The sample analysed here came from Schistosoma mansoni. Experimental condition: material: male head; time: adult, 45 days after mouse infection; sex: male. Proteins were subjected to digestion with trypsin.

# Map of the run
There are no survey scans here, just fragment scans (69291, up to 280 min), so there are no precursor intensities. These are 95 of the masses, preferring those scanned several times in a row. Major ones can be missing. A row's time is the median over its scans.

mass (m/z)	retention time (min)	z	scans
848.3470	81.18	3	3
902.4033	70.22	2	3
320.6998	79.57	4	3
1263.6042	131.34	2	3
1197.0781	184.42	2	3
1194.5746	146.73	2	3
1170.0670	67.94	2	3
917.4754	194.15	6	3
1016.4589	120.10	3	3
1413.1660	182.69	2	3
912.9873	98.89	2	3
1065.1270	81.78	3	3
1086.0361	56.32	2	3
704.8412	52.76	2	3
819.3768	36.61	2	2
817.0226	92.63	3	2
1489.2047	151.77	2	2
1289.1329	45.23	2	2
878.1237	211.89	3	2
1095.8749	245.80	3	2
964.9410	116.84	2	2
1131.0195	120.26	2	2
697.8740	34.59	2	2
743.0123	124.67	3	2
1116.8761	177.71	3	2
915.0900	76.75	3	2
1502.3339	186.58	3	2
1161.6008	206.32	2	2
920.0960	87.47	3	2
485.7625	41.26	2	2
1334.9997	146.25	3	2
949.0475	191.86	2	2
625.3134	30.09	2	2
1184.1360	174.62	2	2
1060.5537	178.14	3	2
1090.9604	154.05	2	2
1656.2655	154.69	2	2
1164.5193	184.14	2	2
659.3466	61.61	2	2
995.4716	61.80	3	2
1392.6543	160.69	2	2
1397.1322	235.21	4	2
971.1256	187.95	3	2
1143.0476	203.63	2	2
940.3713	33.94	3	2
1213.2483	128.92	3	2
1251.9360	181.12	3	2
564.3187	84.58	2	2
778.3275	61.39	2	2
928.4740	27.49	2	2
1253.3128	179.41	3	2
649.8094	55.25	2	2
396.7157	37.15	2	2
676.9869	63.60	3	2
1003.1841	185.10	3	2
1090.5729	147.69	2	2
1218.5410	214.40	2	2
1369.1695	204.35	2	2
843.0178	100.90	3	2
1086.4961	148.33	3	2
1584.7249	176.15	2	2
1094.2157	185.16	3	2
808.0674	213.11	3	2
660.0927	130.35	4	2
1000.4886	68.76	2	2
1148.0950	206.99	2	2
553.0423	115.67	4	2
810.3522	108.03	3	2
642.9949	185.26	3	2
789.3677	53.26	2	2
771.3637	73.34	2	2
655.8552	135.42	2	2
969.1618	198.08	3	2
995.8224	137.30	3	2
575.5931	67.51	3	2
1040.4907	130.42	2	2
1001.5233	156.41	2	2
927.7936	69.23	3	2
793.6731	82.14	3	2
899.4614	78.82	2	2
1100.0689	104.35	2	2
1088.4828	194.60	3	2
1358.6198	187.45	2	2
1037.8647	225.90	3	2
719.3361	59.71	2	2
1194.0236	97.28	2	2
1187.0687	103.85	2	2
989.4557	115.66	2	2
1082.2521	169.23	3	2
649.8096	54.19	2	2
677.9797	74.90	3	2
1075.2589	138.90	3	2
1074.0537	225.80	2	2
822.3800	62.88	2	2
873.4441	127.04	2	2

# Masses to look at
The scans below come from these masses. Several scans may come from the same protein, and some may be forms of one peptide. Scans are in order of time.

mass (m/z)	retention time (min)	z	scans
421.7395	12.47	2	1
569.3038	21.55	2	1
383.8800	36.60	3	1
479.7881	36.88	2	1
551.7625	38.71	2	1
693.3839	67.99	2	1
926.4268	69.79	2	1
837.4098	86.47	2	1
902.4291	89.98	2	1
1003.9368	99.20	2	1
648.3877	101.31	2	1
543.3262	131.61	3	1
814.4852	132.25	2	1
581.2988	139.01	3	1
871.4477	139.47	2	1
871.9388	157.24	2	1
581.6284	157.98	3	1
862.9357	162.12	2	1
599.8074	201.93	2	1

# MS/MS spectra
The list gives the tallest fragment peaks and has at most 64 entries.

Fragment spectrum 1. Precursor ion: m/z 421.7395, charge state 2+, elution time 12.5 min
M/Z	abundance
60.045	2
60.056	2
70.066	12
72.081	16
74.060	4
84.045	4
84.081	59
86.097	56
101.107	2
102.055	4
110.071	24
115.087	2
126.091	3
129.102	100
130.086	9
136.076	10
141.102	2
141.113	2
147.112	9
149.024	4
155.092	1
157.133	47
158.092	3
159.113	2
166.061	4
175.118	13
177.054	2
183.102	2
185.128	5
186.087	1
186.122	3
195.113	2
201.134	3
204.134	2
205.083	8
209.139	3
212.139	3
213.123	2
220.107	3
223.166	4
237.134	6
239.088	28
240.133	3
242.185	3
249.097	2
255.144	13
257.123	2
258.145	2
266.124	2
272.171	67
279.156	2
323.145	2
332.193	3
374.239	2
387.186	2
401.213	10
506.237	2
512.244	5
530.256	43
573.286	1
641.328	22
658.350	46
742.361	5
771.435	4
Peptide call: ALKEEPR [99%]
Assignments:
y1 +R	175.12
y2 +P	272.17
y3 +E	401.21
y4 +E	530.26
y5 +K	658.35
y6 +L	771.44
b2 +AL	185.13
y1-NH3	158.09
y2-NH3	255.14
y4-H2O	512.24
y5-NH3	641.33
b4-NH3(2+)	213.12
a2	157.13
internal KE-H2O	240.13
internal LK	242.19
internal KE	258.15
internal KEE	387.19
imm. P	70.07
imm. E-H2O	84.05
imm. K-NH3	84.08
imm. L/I	86.10
imm. K	101.11
imm. E	102.06

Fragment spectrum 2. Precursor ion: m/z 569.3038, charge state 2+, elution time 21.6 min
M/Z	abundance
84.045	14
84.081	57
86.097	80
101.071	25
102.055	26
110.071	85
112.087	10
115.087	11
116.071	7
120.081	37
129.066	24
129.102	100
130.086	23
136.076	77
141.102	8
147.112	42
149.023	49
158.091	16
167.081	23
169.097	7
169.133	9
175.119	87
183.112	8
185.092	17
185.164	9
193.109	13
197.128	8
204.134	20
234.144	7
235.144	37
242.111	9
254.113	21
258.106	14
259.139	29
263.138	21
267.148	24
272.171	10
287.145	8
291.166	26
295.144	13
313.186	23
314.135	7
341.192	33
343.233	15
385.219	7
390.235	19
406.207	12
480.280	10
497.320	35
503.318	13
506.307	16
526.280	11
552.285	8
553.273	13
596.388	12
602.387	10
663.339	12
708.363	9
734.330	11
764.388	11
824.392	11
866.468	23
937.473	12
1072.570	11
Peptide call: PSSPSELVHGK [90%]
Assignments:
y1 +K	147.11
y2 +G	204.13
y3 +H	341.19
y7(2+)	385.22
y8 +P	866.47
b2 +PS	185.09
y1-H2O	129.10
y1-NH3	130.09
b2-H2O	167.08
b3-H2O	254.11
internal PSE	314.14
imm. E-H2O	84.05
imm. K-NH3	84.08
imm. L/I	86.10
imm. E	102.06
imm. H	110.07

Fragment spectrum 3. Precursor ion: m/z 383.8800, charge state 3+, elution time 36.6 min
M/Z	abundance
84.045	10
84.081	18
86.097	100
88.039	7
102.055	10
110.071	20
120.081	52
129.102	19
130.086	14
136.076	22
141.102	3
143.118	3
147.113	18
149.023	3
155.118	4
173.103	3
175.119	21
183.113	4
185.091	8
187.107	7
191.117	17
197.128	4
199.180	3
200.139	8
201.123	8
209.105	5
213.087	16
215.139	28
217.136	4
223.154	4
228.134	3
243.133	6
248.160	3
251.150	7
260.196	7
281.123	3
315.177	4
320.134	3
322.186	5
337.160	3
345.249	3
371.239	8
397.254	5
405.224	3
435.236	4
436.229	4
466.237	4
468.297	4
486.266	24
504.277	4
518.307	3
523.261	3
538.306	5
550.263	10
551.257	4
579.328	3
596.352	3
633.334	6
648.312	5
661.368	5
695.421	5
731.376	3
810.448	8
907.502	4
Peptide call: LEPDVQAHIK [99%]
Assignments:
y1 +K	147.11
y2 +I	260.20
y3 +H	397.25
y4 +A	468.30
y5 +Q	596.35
y6 +V	695.42
y7 +D	810.45
y8 +P	907.50
b2 +LE	243.13
y1-H2O	129.10
y1-NH3	130.09
y5-NH3	579.33
a2	215.14
internal AHI	322.19
internal QAH	337.16
internal VQAH	436.23
internal PDVQAH	648.31
imm. E-H2O	84.05
imm. K-NH3	84.08
imm. L/I	86.10
imm. D	88.04
imm. E	102.06
imm. H	110.07

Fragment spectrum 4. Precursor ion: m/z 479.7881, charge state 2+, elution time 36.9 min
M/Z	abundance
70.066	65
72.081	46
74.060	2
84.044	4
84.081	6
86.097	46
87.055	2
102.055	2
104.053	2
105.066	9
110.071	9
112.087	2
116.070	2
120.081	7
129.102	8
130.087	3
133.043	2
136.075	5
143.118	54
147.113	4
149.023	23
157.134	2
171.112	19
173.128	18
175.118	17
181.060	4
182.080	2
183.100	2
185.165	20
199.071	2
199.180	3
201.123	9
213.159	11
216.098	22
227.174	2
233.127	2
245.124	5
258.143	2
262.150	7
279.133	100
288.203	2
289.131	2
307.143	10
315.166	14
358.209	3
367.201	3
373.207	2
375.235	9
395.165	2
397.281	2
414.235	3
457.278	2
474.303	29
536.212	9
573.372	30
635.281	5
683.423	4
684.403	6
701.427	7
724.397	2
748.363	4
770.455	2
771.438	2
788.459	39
Peptide call: AVSQVVLSR [99%]
Assignments:
y1 +R	175.12
y2 +S	262.15
y3 +L	375.24
y4 +V	474.30
y5 +V	573.37
y6 +Q	701.43
y7 +S	788.46
b2 +AV	171.11
b3 +S	258.14
y2-NH3	245.12
y3-NH3	358.21
y4-NH3	457.28
y6-H2O	683.42
y6-NH3	684.40
y7-H2O	770.46
y7-NH3	771.44
a2	143.12
internal LS-CO	173.13
internal VL-CO	185.17
internal LS	201.12
internal VL	213.16
internal SQ	216.10
internal VSQ	315.17
internal VSQV	414.24
imm. V	72.08
imm. Q-NH3	84.04
imm. L/I	86.10
imm. R-NH3	112.09

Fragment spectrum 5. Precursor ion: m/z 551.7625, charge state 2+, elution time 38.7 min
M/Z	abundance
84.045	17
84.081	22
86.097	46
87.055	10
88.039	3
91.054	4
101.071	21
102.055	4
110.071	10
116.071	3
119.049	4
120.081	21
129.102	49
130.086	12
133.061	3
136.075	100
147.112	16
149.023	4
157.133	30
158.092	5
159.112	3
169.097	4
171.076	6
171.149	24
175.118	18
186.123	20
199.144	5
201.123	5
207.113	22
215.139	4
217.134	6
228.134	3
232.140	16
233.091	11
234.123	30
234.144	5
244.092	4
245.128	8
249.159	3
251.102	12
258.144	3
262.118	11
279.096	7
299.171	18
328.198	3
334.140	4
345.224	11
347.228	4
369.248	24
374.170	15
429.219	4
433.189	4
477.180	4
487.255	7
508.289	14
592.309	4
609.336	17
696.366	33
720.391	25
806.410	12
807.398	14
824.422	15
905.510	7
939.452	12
Peptide call: YDQSTYIGR [99%]
Assignments:
y1 +R	175.12
y2 +G	232.14
y3 +I	345.22
y4 +Y	508.29
y5 +T	609.34
y6 +S	696.37
y7 +Q	824.42
y8 +D	939.45
b2 +YD	279.10
y1-NH3	158.09
y3-NH3	328.20
y5-NH3	592.31
y7-H2O	806.41
y7-NH3	807.40
a2	251.10
imm. Q-NH3	84.05
imm. L/I	86.10
imm. D	88.04
imm. Q	101.07
imm. Y	136.08

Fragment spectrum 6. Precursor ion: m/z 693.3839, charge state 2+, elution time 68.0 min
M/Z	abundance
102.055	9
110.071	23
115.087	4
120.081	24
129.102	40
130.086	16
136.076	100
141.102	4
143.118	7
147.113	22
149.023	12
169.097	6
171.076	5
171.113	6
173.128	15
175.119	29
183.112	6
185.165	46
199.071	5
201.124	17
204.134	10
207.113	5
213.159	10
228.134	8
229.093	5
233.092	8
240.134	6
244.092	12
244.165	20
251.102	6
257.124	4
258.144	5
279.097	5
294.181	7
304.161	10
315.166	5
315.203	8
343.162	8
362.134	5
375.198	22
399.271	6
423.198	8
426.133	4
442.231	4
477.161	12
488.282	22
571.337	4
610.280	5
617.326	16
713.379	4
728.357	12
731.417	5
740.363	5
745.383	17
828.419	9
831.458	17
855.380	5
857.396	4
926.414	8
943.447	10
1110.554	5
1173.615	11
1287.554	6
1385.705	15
Peptide call: VIGGEVGATSSLAPK [90%]
Assignments:
y1 +K	147.11
y2 +P	244.17
y3 +A	315.20
y9	831.46
y13	1173.62
b2 +VI	213.16
y1-H2O	129.10
y1-NH3	130.09
a2	185.17
imm. E	102.06

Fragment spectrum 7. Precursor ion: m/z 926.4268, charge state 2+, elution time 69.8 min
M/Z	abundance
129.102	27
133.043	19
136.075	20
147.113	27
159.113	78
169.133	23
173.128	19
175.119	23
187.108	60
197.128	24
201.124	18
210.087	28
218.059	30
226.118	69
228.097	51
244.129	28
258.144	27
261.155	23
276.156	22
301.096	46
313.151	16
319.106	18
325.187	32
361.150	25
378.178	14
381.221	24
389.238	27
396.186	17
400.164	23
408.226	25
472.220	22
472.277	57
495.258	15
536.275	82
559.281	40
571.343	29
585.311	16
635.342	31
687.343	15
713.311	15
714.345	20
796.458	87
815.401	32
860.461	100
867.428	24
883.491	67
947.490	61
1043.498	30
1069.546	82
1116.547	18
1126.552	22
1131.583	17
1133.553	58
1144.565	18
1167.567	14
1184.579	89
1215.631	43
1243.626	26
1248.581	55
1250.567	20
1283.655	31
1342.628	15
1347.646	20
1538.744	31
Peptide call: SVGC[+57.0215]TVDGESPQVM[+15.9949]IEK [99%]
Assignments:
y1 +K	147.11
y2 +E	276.16
y3 +I	389.24
y4 +M[+15.9949]	536.28
y5 +V	635.34
y7 +PQ	860.46
y8 +S	947.49
y10 +GE	1133.55
y11 +D	1248.58
y12 +V	1347.65
b2 +SV	187.11
b3 +G	244.13
y1-H2O	129.10
y2-H2O	258.14
y4-CH4SO	472.28
y5-CH4SO	571.34
y7-CH4SO	796.46
y8-CH4SO	883.49
y10-CH4SO	1069.55
y11-CH4SO	1184.58
y12-CH4SO	1283.66
b3-H2O	226.12
a2	159.11
internal GC[+57.0215]T-H2O	301.10
internal SPQ	313.15
internal GC[+57.0215]T	319.11
internal PQV	325.19
internal PQVM[+15.9949]	472.22
internal PQVM[+15.9949]IE	714.35
imm. C(cam)	133.04

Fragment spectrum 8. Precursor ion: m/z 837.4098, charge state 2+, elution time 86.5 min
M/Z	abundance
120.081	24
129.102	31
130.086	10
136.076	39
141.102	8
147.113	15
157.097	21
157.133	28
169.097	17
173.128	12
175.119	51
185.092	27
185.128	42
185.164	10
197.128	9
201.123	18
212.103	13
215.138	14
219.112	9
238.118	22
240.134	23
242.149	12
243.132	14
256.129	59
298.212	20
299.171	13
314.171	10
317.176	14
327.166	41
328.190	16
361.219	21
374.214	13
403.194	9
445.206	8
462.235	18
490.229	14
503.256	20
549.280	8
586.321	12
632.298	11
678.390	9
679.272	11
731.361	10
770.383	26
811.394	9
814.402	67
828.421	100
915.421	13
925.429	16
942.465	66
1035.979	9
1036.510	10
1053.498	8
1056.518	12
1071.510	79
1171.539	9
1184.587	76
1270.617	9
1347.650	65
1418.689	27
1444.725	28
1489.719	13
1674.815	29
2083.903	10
Peptide call: SPAAYLENPVEEQAR [99%]
Assignments:
y1 +R	175.12
y3 +QA	374.21
y4 +E	503.26
y5 +E	632.30
y6 +V	731.36
y7 +P	828.42
y8 +N	942.47
y9 +E	1071.51
y10 +L	1184.59
y11 +Y	1347.65
y12 +A	1418.69
y13 +A	1489.72
b2 +SP	185.09
b3 +A	256.13
b4 +A	327.17
b5 +Y	490.23
y7-NH3	811.39
y9-H2O	1053.50
b3-H2O	238.12
a2	157.10
a4	299.17
a5	462.24
internal PA-CO	141.10
internal PA	169.10
internal PV	197.13
internal NP	212.10
internal LE-CO	215.14
internal PAA	240.13
internal LE	243.13
internal PAAY	403.19
imm. Y	136.08

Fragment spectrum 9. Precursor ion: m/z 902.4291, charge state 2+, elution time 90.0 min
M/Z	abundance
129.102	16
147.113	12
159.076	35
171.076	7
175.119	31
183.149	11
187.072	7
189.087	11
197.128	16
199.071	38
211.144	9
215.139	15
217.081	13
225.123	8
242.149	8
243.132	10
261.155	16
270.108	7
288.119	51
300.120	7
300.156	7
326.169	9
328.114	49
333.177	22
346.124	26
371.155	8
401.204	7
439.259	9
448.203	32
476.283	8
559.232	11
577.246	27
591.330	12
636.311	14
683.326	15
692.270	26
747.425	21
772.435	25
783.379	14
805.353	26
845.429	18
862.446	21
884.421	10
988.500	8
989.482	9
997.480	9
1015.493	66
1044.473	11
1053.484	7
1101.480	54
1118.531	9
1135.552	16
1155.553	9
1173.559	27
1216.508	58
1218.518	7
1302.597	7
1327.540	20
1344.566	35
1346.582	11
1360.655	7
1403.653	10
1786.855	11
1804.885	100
Peptide call: SAELTEGTPILDEN[+0.9840]GEK [99%]
Assignments:
y1 +K	147.11
y3 +GE	333.18
y4 +N[+0.9840]	448.20
y5 +E	577.25
y6 +D	692.27
y7 +L	805.35
y9 +PI	1015.49
y11 +GT	1173.56
y12 +E	1302.60
y13 +T	1403.65
b2 +SA	159.08
b3 +E	288.12
b4 +L	401.20
y1-H2O	129.10
y5-H2O	559.23
y9-H2O	997.48
y11-H2O	1155.55
b3-H2O	270.11
internal PILDEN[+0.9840]	683.33

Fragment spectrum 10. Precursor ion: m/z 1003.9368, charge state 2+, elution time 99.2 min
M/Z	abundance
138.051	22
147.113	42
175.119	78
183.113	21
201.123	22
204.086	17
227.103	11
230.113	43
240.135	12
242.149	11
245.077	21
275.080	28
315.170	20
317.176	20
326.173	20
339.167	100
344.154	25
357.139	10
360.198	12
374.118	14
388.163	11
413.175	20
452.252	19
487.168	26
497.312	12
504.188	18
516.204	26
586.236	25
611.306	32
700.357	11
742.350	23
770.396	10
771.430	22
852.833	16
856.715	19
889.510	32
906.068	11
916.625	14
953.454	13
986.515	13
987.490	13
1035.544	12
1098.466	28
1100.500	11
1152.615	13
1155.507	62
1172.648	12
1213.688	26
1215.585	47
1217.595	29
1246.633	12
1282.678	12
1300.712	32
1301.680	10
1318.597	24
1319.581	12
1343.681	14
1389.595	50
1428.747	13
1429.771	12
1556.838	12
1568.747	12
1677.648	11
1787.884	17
Peptide call: TQNC[+57.0215]IAYGPGSDMFESTK picked at isotope +1 [99%]
Assignments:
y1 +K	147.11
y5	611.31
y6 +M	742.35
y10	1098.47
y11 +G	1155.51
y13 +AY	1389.60
b2 +TQ	230.11
b3 +N	344.15
b4 +C[+57.0215]	504.19
y3-H2O	317.18
b4-NH3	487.17
internal PGSD	357.14
internal NC[+57.0215]I	388.16

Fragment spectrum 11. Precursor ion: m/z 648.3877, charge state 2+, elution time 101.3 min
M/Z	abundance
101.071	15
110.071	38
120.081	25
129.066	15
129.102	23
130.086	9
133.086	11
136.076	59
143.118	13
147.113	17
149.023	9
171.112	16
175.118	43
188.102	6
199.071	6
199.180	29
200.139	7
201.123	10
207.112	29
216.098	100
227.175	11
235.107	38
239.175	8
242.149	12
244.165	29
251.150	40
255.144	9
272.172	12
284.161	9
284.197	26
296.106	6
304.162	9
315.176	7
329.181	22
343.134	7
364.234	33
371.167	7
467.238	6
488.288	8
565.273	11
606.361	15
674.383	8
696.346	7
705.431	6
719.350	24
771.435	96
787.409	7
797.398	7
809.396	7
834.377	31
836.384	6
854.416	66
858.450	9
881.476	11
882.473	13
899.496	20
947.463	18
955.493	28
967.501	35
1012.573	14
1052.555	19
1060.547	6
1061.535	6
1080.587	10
Peptide call: IGIIQPGLTVER [99%]
Assignments:
y1 +R	175.12
y2 +E	304.16
y6	674.38
y7 +P	771.44
y8 +Q	899.50
y9 +I	1012.57
b2 +IG	171.11
b3 +I	284.20
y6-NH3(2+)	329.18
y8-H2O	881.48
y8-NH3	882.47
a2	143.12
imm. Q	101.07
Probably co-isolated: YALLDSSC[+57.0215]IPR, charge 2, m/z 647.83; its peaks: b2 235.11, y2 272.17, y6 719.35, y7 834.38, y8 947.46, y9 1060.55

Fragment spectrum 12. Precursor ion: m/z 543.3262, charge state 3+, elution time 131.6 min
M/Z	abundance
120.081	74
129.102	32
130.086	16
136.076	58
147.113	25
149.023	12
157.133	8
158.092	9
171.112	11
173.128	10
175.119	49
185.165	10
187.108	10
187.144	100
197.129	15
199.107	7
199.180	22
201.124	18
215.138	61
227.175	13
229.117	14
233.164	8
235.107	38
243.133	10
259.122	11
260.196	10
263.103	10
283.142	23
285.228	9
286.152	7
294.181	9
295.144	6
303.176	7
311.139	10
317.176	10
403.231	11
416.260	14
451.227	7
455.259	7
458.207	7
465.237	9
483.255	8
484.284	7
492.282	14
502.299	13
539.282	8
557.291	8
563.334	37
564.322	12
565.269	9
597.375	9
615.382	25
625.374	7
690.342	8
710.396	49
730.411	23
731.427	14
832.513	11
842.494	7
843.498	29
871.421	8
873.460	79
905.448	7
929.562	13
Peptide call: QATISVVPTASSLIIK [90%]
Assignments:
y1 +K	147.11
y2 +I	260.20
y3(2+) +I	187.14
y8	832.51
y9 +P	929.56
y1-H2O	129.10
y1-NH3	130.09
b3-H2O	283.14
b5-H2O	483.26

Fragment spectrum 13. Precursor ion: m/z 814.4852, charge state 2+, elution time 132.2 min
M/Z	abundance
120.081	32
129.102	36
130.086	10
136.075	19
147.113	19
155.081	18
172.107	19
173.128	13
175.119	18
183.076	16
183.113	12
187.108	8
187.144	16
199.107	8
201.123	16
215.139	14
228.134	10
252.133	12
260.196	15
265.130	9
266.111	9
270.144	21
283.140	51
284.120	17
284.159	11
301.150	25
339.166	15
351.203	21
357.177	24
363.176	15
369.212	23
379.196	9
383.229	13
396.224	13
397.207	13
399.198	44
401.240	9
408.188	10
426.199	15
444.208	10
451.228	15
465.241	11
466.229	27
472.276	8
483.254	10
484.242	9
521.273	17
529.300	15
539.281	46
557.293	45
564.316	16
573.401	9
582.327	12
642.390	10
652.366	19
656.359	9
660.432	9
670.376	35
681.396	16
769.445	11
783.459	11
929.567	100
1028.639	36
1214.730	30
Same neutral mass as scan 12, at another charge. Recurring here: scan 12's y1, y2 and y9.
Peptide call: QATISVVPTASSLIIK [99%]
Assignments:
y1 +K	147.11
y2 +I	260.20
y5 +SLI	573.40
y6 +S	660.43
y9 +PTA	929.57
y10 +V	1028.64
y12 +SV	1214.73
b3 +QAT	301.15
y1-H2O	129.10
y1-NH3	130.09
b2-NH3	183.08
b3-H2O	283.14
b3-NH3	284.12
b4-H2O	396.22
b4-NH3	397.21
b5-H2O	483.25
b5-NH3	484.24
b6-H2O	582.33
b7-H2O	681.40
a2	172.11
internal PTA-H2O	252.13
internal PTA	270.14
internal PTAS	357.18
internal VPTA	369.21
internal SVVP	383.23
internal TISV	401.24
internal PTASS	444.21
internal PTASSL	557.29

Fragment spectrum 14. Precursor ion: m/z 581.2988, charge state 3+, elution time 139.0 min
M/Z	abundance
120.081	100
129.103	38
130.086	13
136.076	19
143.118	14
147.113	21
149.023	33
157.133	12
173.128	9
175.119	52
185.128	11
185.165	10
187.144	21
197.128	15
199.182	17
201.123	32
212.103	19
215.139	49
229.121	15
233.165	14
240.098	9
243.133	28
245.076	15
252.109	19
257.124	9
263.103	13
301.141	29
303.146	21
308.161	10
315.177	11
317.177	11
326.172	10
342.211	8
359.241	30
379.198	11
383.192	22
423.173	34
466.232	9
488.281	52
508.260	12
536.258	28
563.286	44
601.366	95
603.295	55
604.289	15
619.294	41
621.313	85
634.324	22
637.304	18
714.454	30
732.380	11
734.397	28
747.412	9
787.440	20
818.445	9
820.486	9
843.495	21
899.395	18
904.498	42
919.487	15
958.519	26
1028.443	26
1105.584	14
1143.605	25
Peptide call: HNGNLTFDEIIEIAR [99%]
Assignments:
y1 +R	175.12
y3 +IA	359.24
y4 +E	488.28
y5 +I	601.37
y6 +I	714.45
y7 +E	843.50
y8 +D	958.52
y9 +F	1105.58
b2 +HN	252.11
b4 +GN	423.17
b5 +L	536.26
b6 +T	637.30
b8 +FD	899.40
b9 +E	1028.44
y3-NH3	342.21
b6-H2O	619.29
a5	508.26
imm. F	120.08

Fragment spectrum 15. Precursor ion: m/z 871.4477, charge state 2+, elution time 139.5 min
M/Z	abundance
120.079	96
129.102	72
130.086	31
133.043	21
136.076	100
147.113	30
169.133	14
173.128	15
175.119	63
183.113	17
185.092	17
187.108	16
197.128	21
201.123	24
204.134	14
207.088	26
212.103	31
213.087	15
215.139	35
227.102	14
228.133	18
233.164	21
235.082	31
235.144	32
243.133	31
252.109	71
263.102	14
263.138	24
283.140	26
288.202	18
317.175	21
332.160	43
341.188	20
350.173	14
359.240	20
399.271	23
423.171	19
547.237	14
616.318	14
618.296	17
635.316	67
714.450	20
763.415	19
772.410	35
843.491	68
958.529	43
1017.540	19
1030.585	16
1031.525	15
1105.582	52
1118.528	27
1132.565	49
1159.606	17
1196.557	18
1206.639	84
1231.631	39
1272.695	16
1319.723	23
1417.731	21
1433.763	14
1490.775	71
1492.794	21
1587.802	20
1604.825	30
Same neutral mass as scan 14, in a different charge state and at about the same time. The peaks in common include scan 14's b2, b4, y1, y3, y6, y7, y8 and y9.
Peptide call: HNGNLTFDEIIEIAR [99%]
Assignments:
y1 +R	175.12
y3 +IA	359.24
y6 +IIE	714.45
y7 +E	843.49
y8 +D	958.53
y9 +F	1105.58
y10 +T	1206.64
y11 +L	1319.72
y12 +N	1433.76
y13 +G	1490.78
y14 +N	1604.83
b2 +HN	252.11
b4 +GN	423.17
y14-NH3	1587.80
b2-NH3	235.08
imm. F	120.08

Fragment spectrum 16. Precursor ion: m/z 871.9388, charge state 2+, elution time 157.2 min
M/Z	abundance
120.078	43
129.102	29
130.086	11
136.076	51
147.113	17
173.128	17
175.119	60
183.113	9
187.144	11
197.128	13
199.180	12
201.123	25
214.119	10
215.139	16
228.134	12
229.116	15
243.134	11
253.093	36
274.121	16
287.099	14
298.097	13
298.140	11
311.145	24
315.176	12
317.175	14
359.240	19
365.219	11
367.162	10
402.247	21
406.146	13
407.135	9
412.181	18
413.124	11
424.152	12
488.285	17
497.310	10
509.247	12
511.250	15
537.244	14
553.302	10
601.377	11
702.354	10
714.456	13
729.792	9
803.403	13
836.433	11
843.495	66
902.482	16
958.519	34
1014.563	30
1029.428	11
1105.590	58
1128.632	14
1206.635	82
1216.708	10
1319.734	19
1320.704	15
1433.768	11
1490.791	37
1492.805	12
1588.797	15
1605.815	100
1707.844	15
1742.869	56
Compared with scan 15, the neutral mass is about 0.98 Da heavier. Shared peaks include that scan's y6, y7, y8, y9, y10, y11, y12 and y13. Shifted by that mass: scan 15's b2 to 253.09, b4 to 424.15, y14 to 1605.82.
Peptide call: HN[+0.9840]GNLTFDEIIEIAR [99%]
Assignments:
y1 +R	175.12
y3 +IA	359.24
y4 +E	488.29
y5 +I	601.38
y6 +I	714.46
y7 +E	843.50
y8 +D	958.52
y9 +F	1105.59
y9(2+)	553.30
y10 +T	1206.64
y11 +L	1319.73
y12 +N	1433.77
y13 +G	1490.79
y14 +N[+0.9840]	1605.82
y14(2+)	803.40
b2 +HN[+0.9840]	253.09
b4 +GN	424.15
b5 +L	537.24
b9	1029.43
y14-NH3	1588.80
b4-H2O	406.15
b4-NH3	407.14
a5	509.25
parent	1742.87
internal LT-CO	187.14
internal LT-H2O	197.13
internal LT	215.14
internal NL	228.13
internal EI	243.13
internal N[+0.9840]GN	287.10
imm. F	120.08

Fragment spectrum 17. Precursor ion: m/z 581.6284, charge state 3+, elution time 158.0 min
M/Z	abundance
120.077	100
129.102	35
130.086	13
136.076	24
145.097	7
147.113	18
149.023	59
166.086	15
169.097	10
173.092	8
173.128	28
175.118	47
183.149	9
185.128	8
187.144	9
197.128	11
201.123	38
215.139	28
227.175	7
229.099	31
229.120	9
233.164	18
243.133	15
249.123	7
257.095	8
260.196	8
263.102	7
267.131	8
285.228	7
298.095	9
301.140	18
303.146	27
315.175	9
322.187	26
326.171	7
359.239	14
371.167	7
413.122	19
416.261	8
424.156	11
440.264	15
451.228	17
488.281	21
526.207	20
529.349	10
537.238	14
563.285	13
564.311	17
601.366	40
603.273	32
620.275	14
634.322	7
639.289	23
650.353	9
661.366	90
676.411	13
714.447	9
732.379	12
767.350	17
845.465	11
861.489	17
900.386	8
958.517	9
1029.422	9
Same neutral mass as scan 16, in a different charge state. Shared peaks include that scan's b5, b9, y1, y3, y4, y5, y6 and y8.
Peptide call: HN[+0.9840]GNLTFDEIIEIAR [90%] / HNGN[+0.9840]LTFDEIIEIAR [10%]
Same sequence; the site is what is uncertain.
Assignments (first sequence):
y1 +R	175.12
y3 +IA	359.24
y4 +E	488.28
y5 +I	601.37
y6 +I	714.45
y8 +DE	958.52
b4	424.16
b5 +L	537.24
b8 +TFD	900.39
b9 +E	1029.42
b6-H2O	620.28
b7-H2O	767.35

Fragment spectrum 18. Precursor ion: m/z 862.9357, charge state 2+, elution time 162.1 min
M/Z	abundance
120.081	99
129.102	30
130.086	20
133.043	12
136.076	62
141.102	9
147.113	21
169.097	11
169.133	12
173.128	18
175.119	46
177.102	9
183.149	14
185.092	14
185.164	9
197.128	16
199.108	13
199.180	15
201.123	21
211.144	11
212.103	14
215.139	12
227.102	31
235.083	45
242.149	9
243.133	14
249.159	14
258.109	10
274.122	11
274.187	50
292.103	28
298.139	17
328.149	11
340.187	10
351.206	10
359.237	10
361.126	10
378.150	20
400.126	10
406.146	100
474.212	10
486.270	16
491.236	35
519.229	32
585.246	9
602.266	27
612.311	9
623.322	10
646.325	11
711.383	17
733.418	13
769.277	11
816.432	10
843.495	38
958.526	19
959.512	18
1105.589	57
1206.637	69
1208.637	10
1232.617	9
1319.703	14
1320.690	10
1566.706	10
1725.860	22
Relative to scan 14, the neutral mass is about 17.02 Da lighter. The peaks in common include that scan's y1, y3, y7, y8 and y9. Moved by the same mass: that scan's b4 to 406.15, b5 to 519.23.
Peptide call: HN[-17.0265]GNLTFDEIIEIAR [70%]
Assignments:
y1 +R	175.12
y3 +IA	359.24
y7	843.50
y8 +D	958.53
y9 +F	1105.59
y10 +T	1206.64
y11 +L	1319.70
b2 +HN[-17.0265]	235.08
b3 +G	292.10
b4 +N	406.15
b5 +L	519.23
b6-H2O	602.27
a4	378.15
a5	491.24
internal LT-H2O	197.13
internal LT	215.14
internal EI	243.13
imm. F	120.08

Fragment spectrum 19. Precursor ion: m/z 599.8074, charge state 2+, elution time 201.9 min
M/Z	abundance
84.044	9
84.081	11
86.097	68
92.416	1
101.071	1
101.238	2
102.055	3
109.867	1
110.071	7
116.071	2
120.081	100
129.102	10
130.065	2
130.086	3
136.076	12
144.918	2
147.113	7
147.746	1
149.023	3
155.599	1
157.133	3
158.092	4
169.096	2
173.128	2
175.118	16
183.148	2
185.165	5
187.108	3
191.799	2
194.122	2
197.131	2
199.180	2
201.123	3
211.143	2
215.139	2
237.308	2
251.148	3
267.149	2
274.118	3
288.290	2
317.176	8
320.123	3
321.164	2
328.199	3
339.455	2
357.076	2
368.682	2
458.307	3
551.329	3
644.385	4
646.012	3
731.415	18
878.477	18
Peptide call: DGFFSWLLGR picked at isotope +1 [99%]
Assignments:
y1 +R	175.12
y4 +LLG	458.31
y5 +W	644.39
y6 +S	731.42
y7 +F	878.48
b3 +DGF	320.12
y1-NH3	158.09
y3-NH3	328.20
internal SW	274.12
imm. L/I	86.10
imm. F	120.08

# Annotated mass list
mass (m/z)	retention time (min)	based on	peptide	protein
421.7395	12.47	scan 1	ALKEEPR	Large ribosomal subunit protein uL11 (G4V9G5)
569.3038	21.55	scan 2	PSSPSELVHGK	Sidoreflexin (A0A5K4EZF7)
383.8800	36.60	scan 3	LEPDVQAHIK	Sidoreflexin (A0A5K4EZF7)
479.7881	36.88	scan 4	AVSQVVLSR	Sidoreflexin (A0A5K4EZF7)
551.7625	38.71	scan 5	YDQSTYIGR	Sidoreflexin (A0A5K4EZF7)
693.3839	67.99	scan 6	VIGGEVGATSSLAPK	Large ribosomal subunit protein uL11 (G4V9G5)
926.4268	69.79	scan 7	SVGC[+57.0215]TVDGESPQVM[+15.9949]IEK	Large ribosomal subunit protein uL11 (G4V9G5)
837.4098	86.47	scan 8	SPAAYLENPVEEQAR	Neutral ceramidase (A0A3Q0KPD2)
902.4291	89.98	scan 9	SAELTEGTPILDEN[+0.9840]GEK	Sidoreflexin (A0A5K4EZF7)
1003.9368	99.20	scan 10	TQNC[+57.0215]IAYGPGSDMFESTK picked at isotope +1	Neutral ceramidase (A0A3Q0KPD2)
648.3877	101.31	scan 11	IGIIQPGLTVER	Sidoreflexin (A0A5K4EZF7)
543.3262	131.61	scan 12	QATISVVPTASSLIIK	Large ribosomal subunit protein uL11 (G4V9G5)
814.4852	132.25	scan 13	QATISVVPTASSLIIK	Large ribosomal subunit protein uL11 (G4V9G5)
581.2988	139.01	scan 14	HNGNLTFDEIIEIAR	Large ribosomal subunit protein uL11 (G4V9G5)
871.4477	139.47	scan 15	HNGNLTFDEIIEIAR	Large ribosomal subunit protein uL11 (G4V9G5)
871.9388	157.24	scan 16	HN[+0.9840]GNLTFDEIIEIAR	Large ribosomal subunit protein uL11 (G4V9G5)
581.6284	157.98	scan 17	HN[+0.9840]GNLTFDEIIEIAR (site uncertain)	Large ribosomal subunit protein uL11 (G4V9G5)
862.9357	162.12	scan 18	HN[-17.0265]GNLTFDEIIEIAR (uncertain)	Large ribosomal subunit protein uL11 (G4V9G5), if the peptide is right
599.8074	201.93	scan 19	DGFFSWLLGR picked at isotope +1	Neutral ceramidase (A0A3Q0KPD2)

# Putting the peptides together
- Scans 1, 6, 7, 12, 13, 14, 15, 16 and 17: 5 peptides of Large ribosomal subunit protein uL11 (G4V9G5). These scans cover residues 17-31, 68-90, 100-114 and 138-154 of its 165 residues. Scan 18 may belong here too.
- Scans 2, 3, 4, 5, 9 and 11: 6 peptides of Sidoreflexin (A0A5K4EZF7). These scans cover residues 2-12, 21-29, 61-72, 203-219, 230-238 and 303-312 of its 329 residues.
- Scans 8, 10 and 19: 3 peptides of Neutral ceramidase (A0A3Q0KPD2). These scans cover residues 186-200, 308-325 and 654-663 of its 720 residues.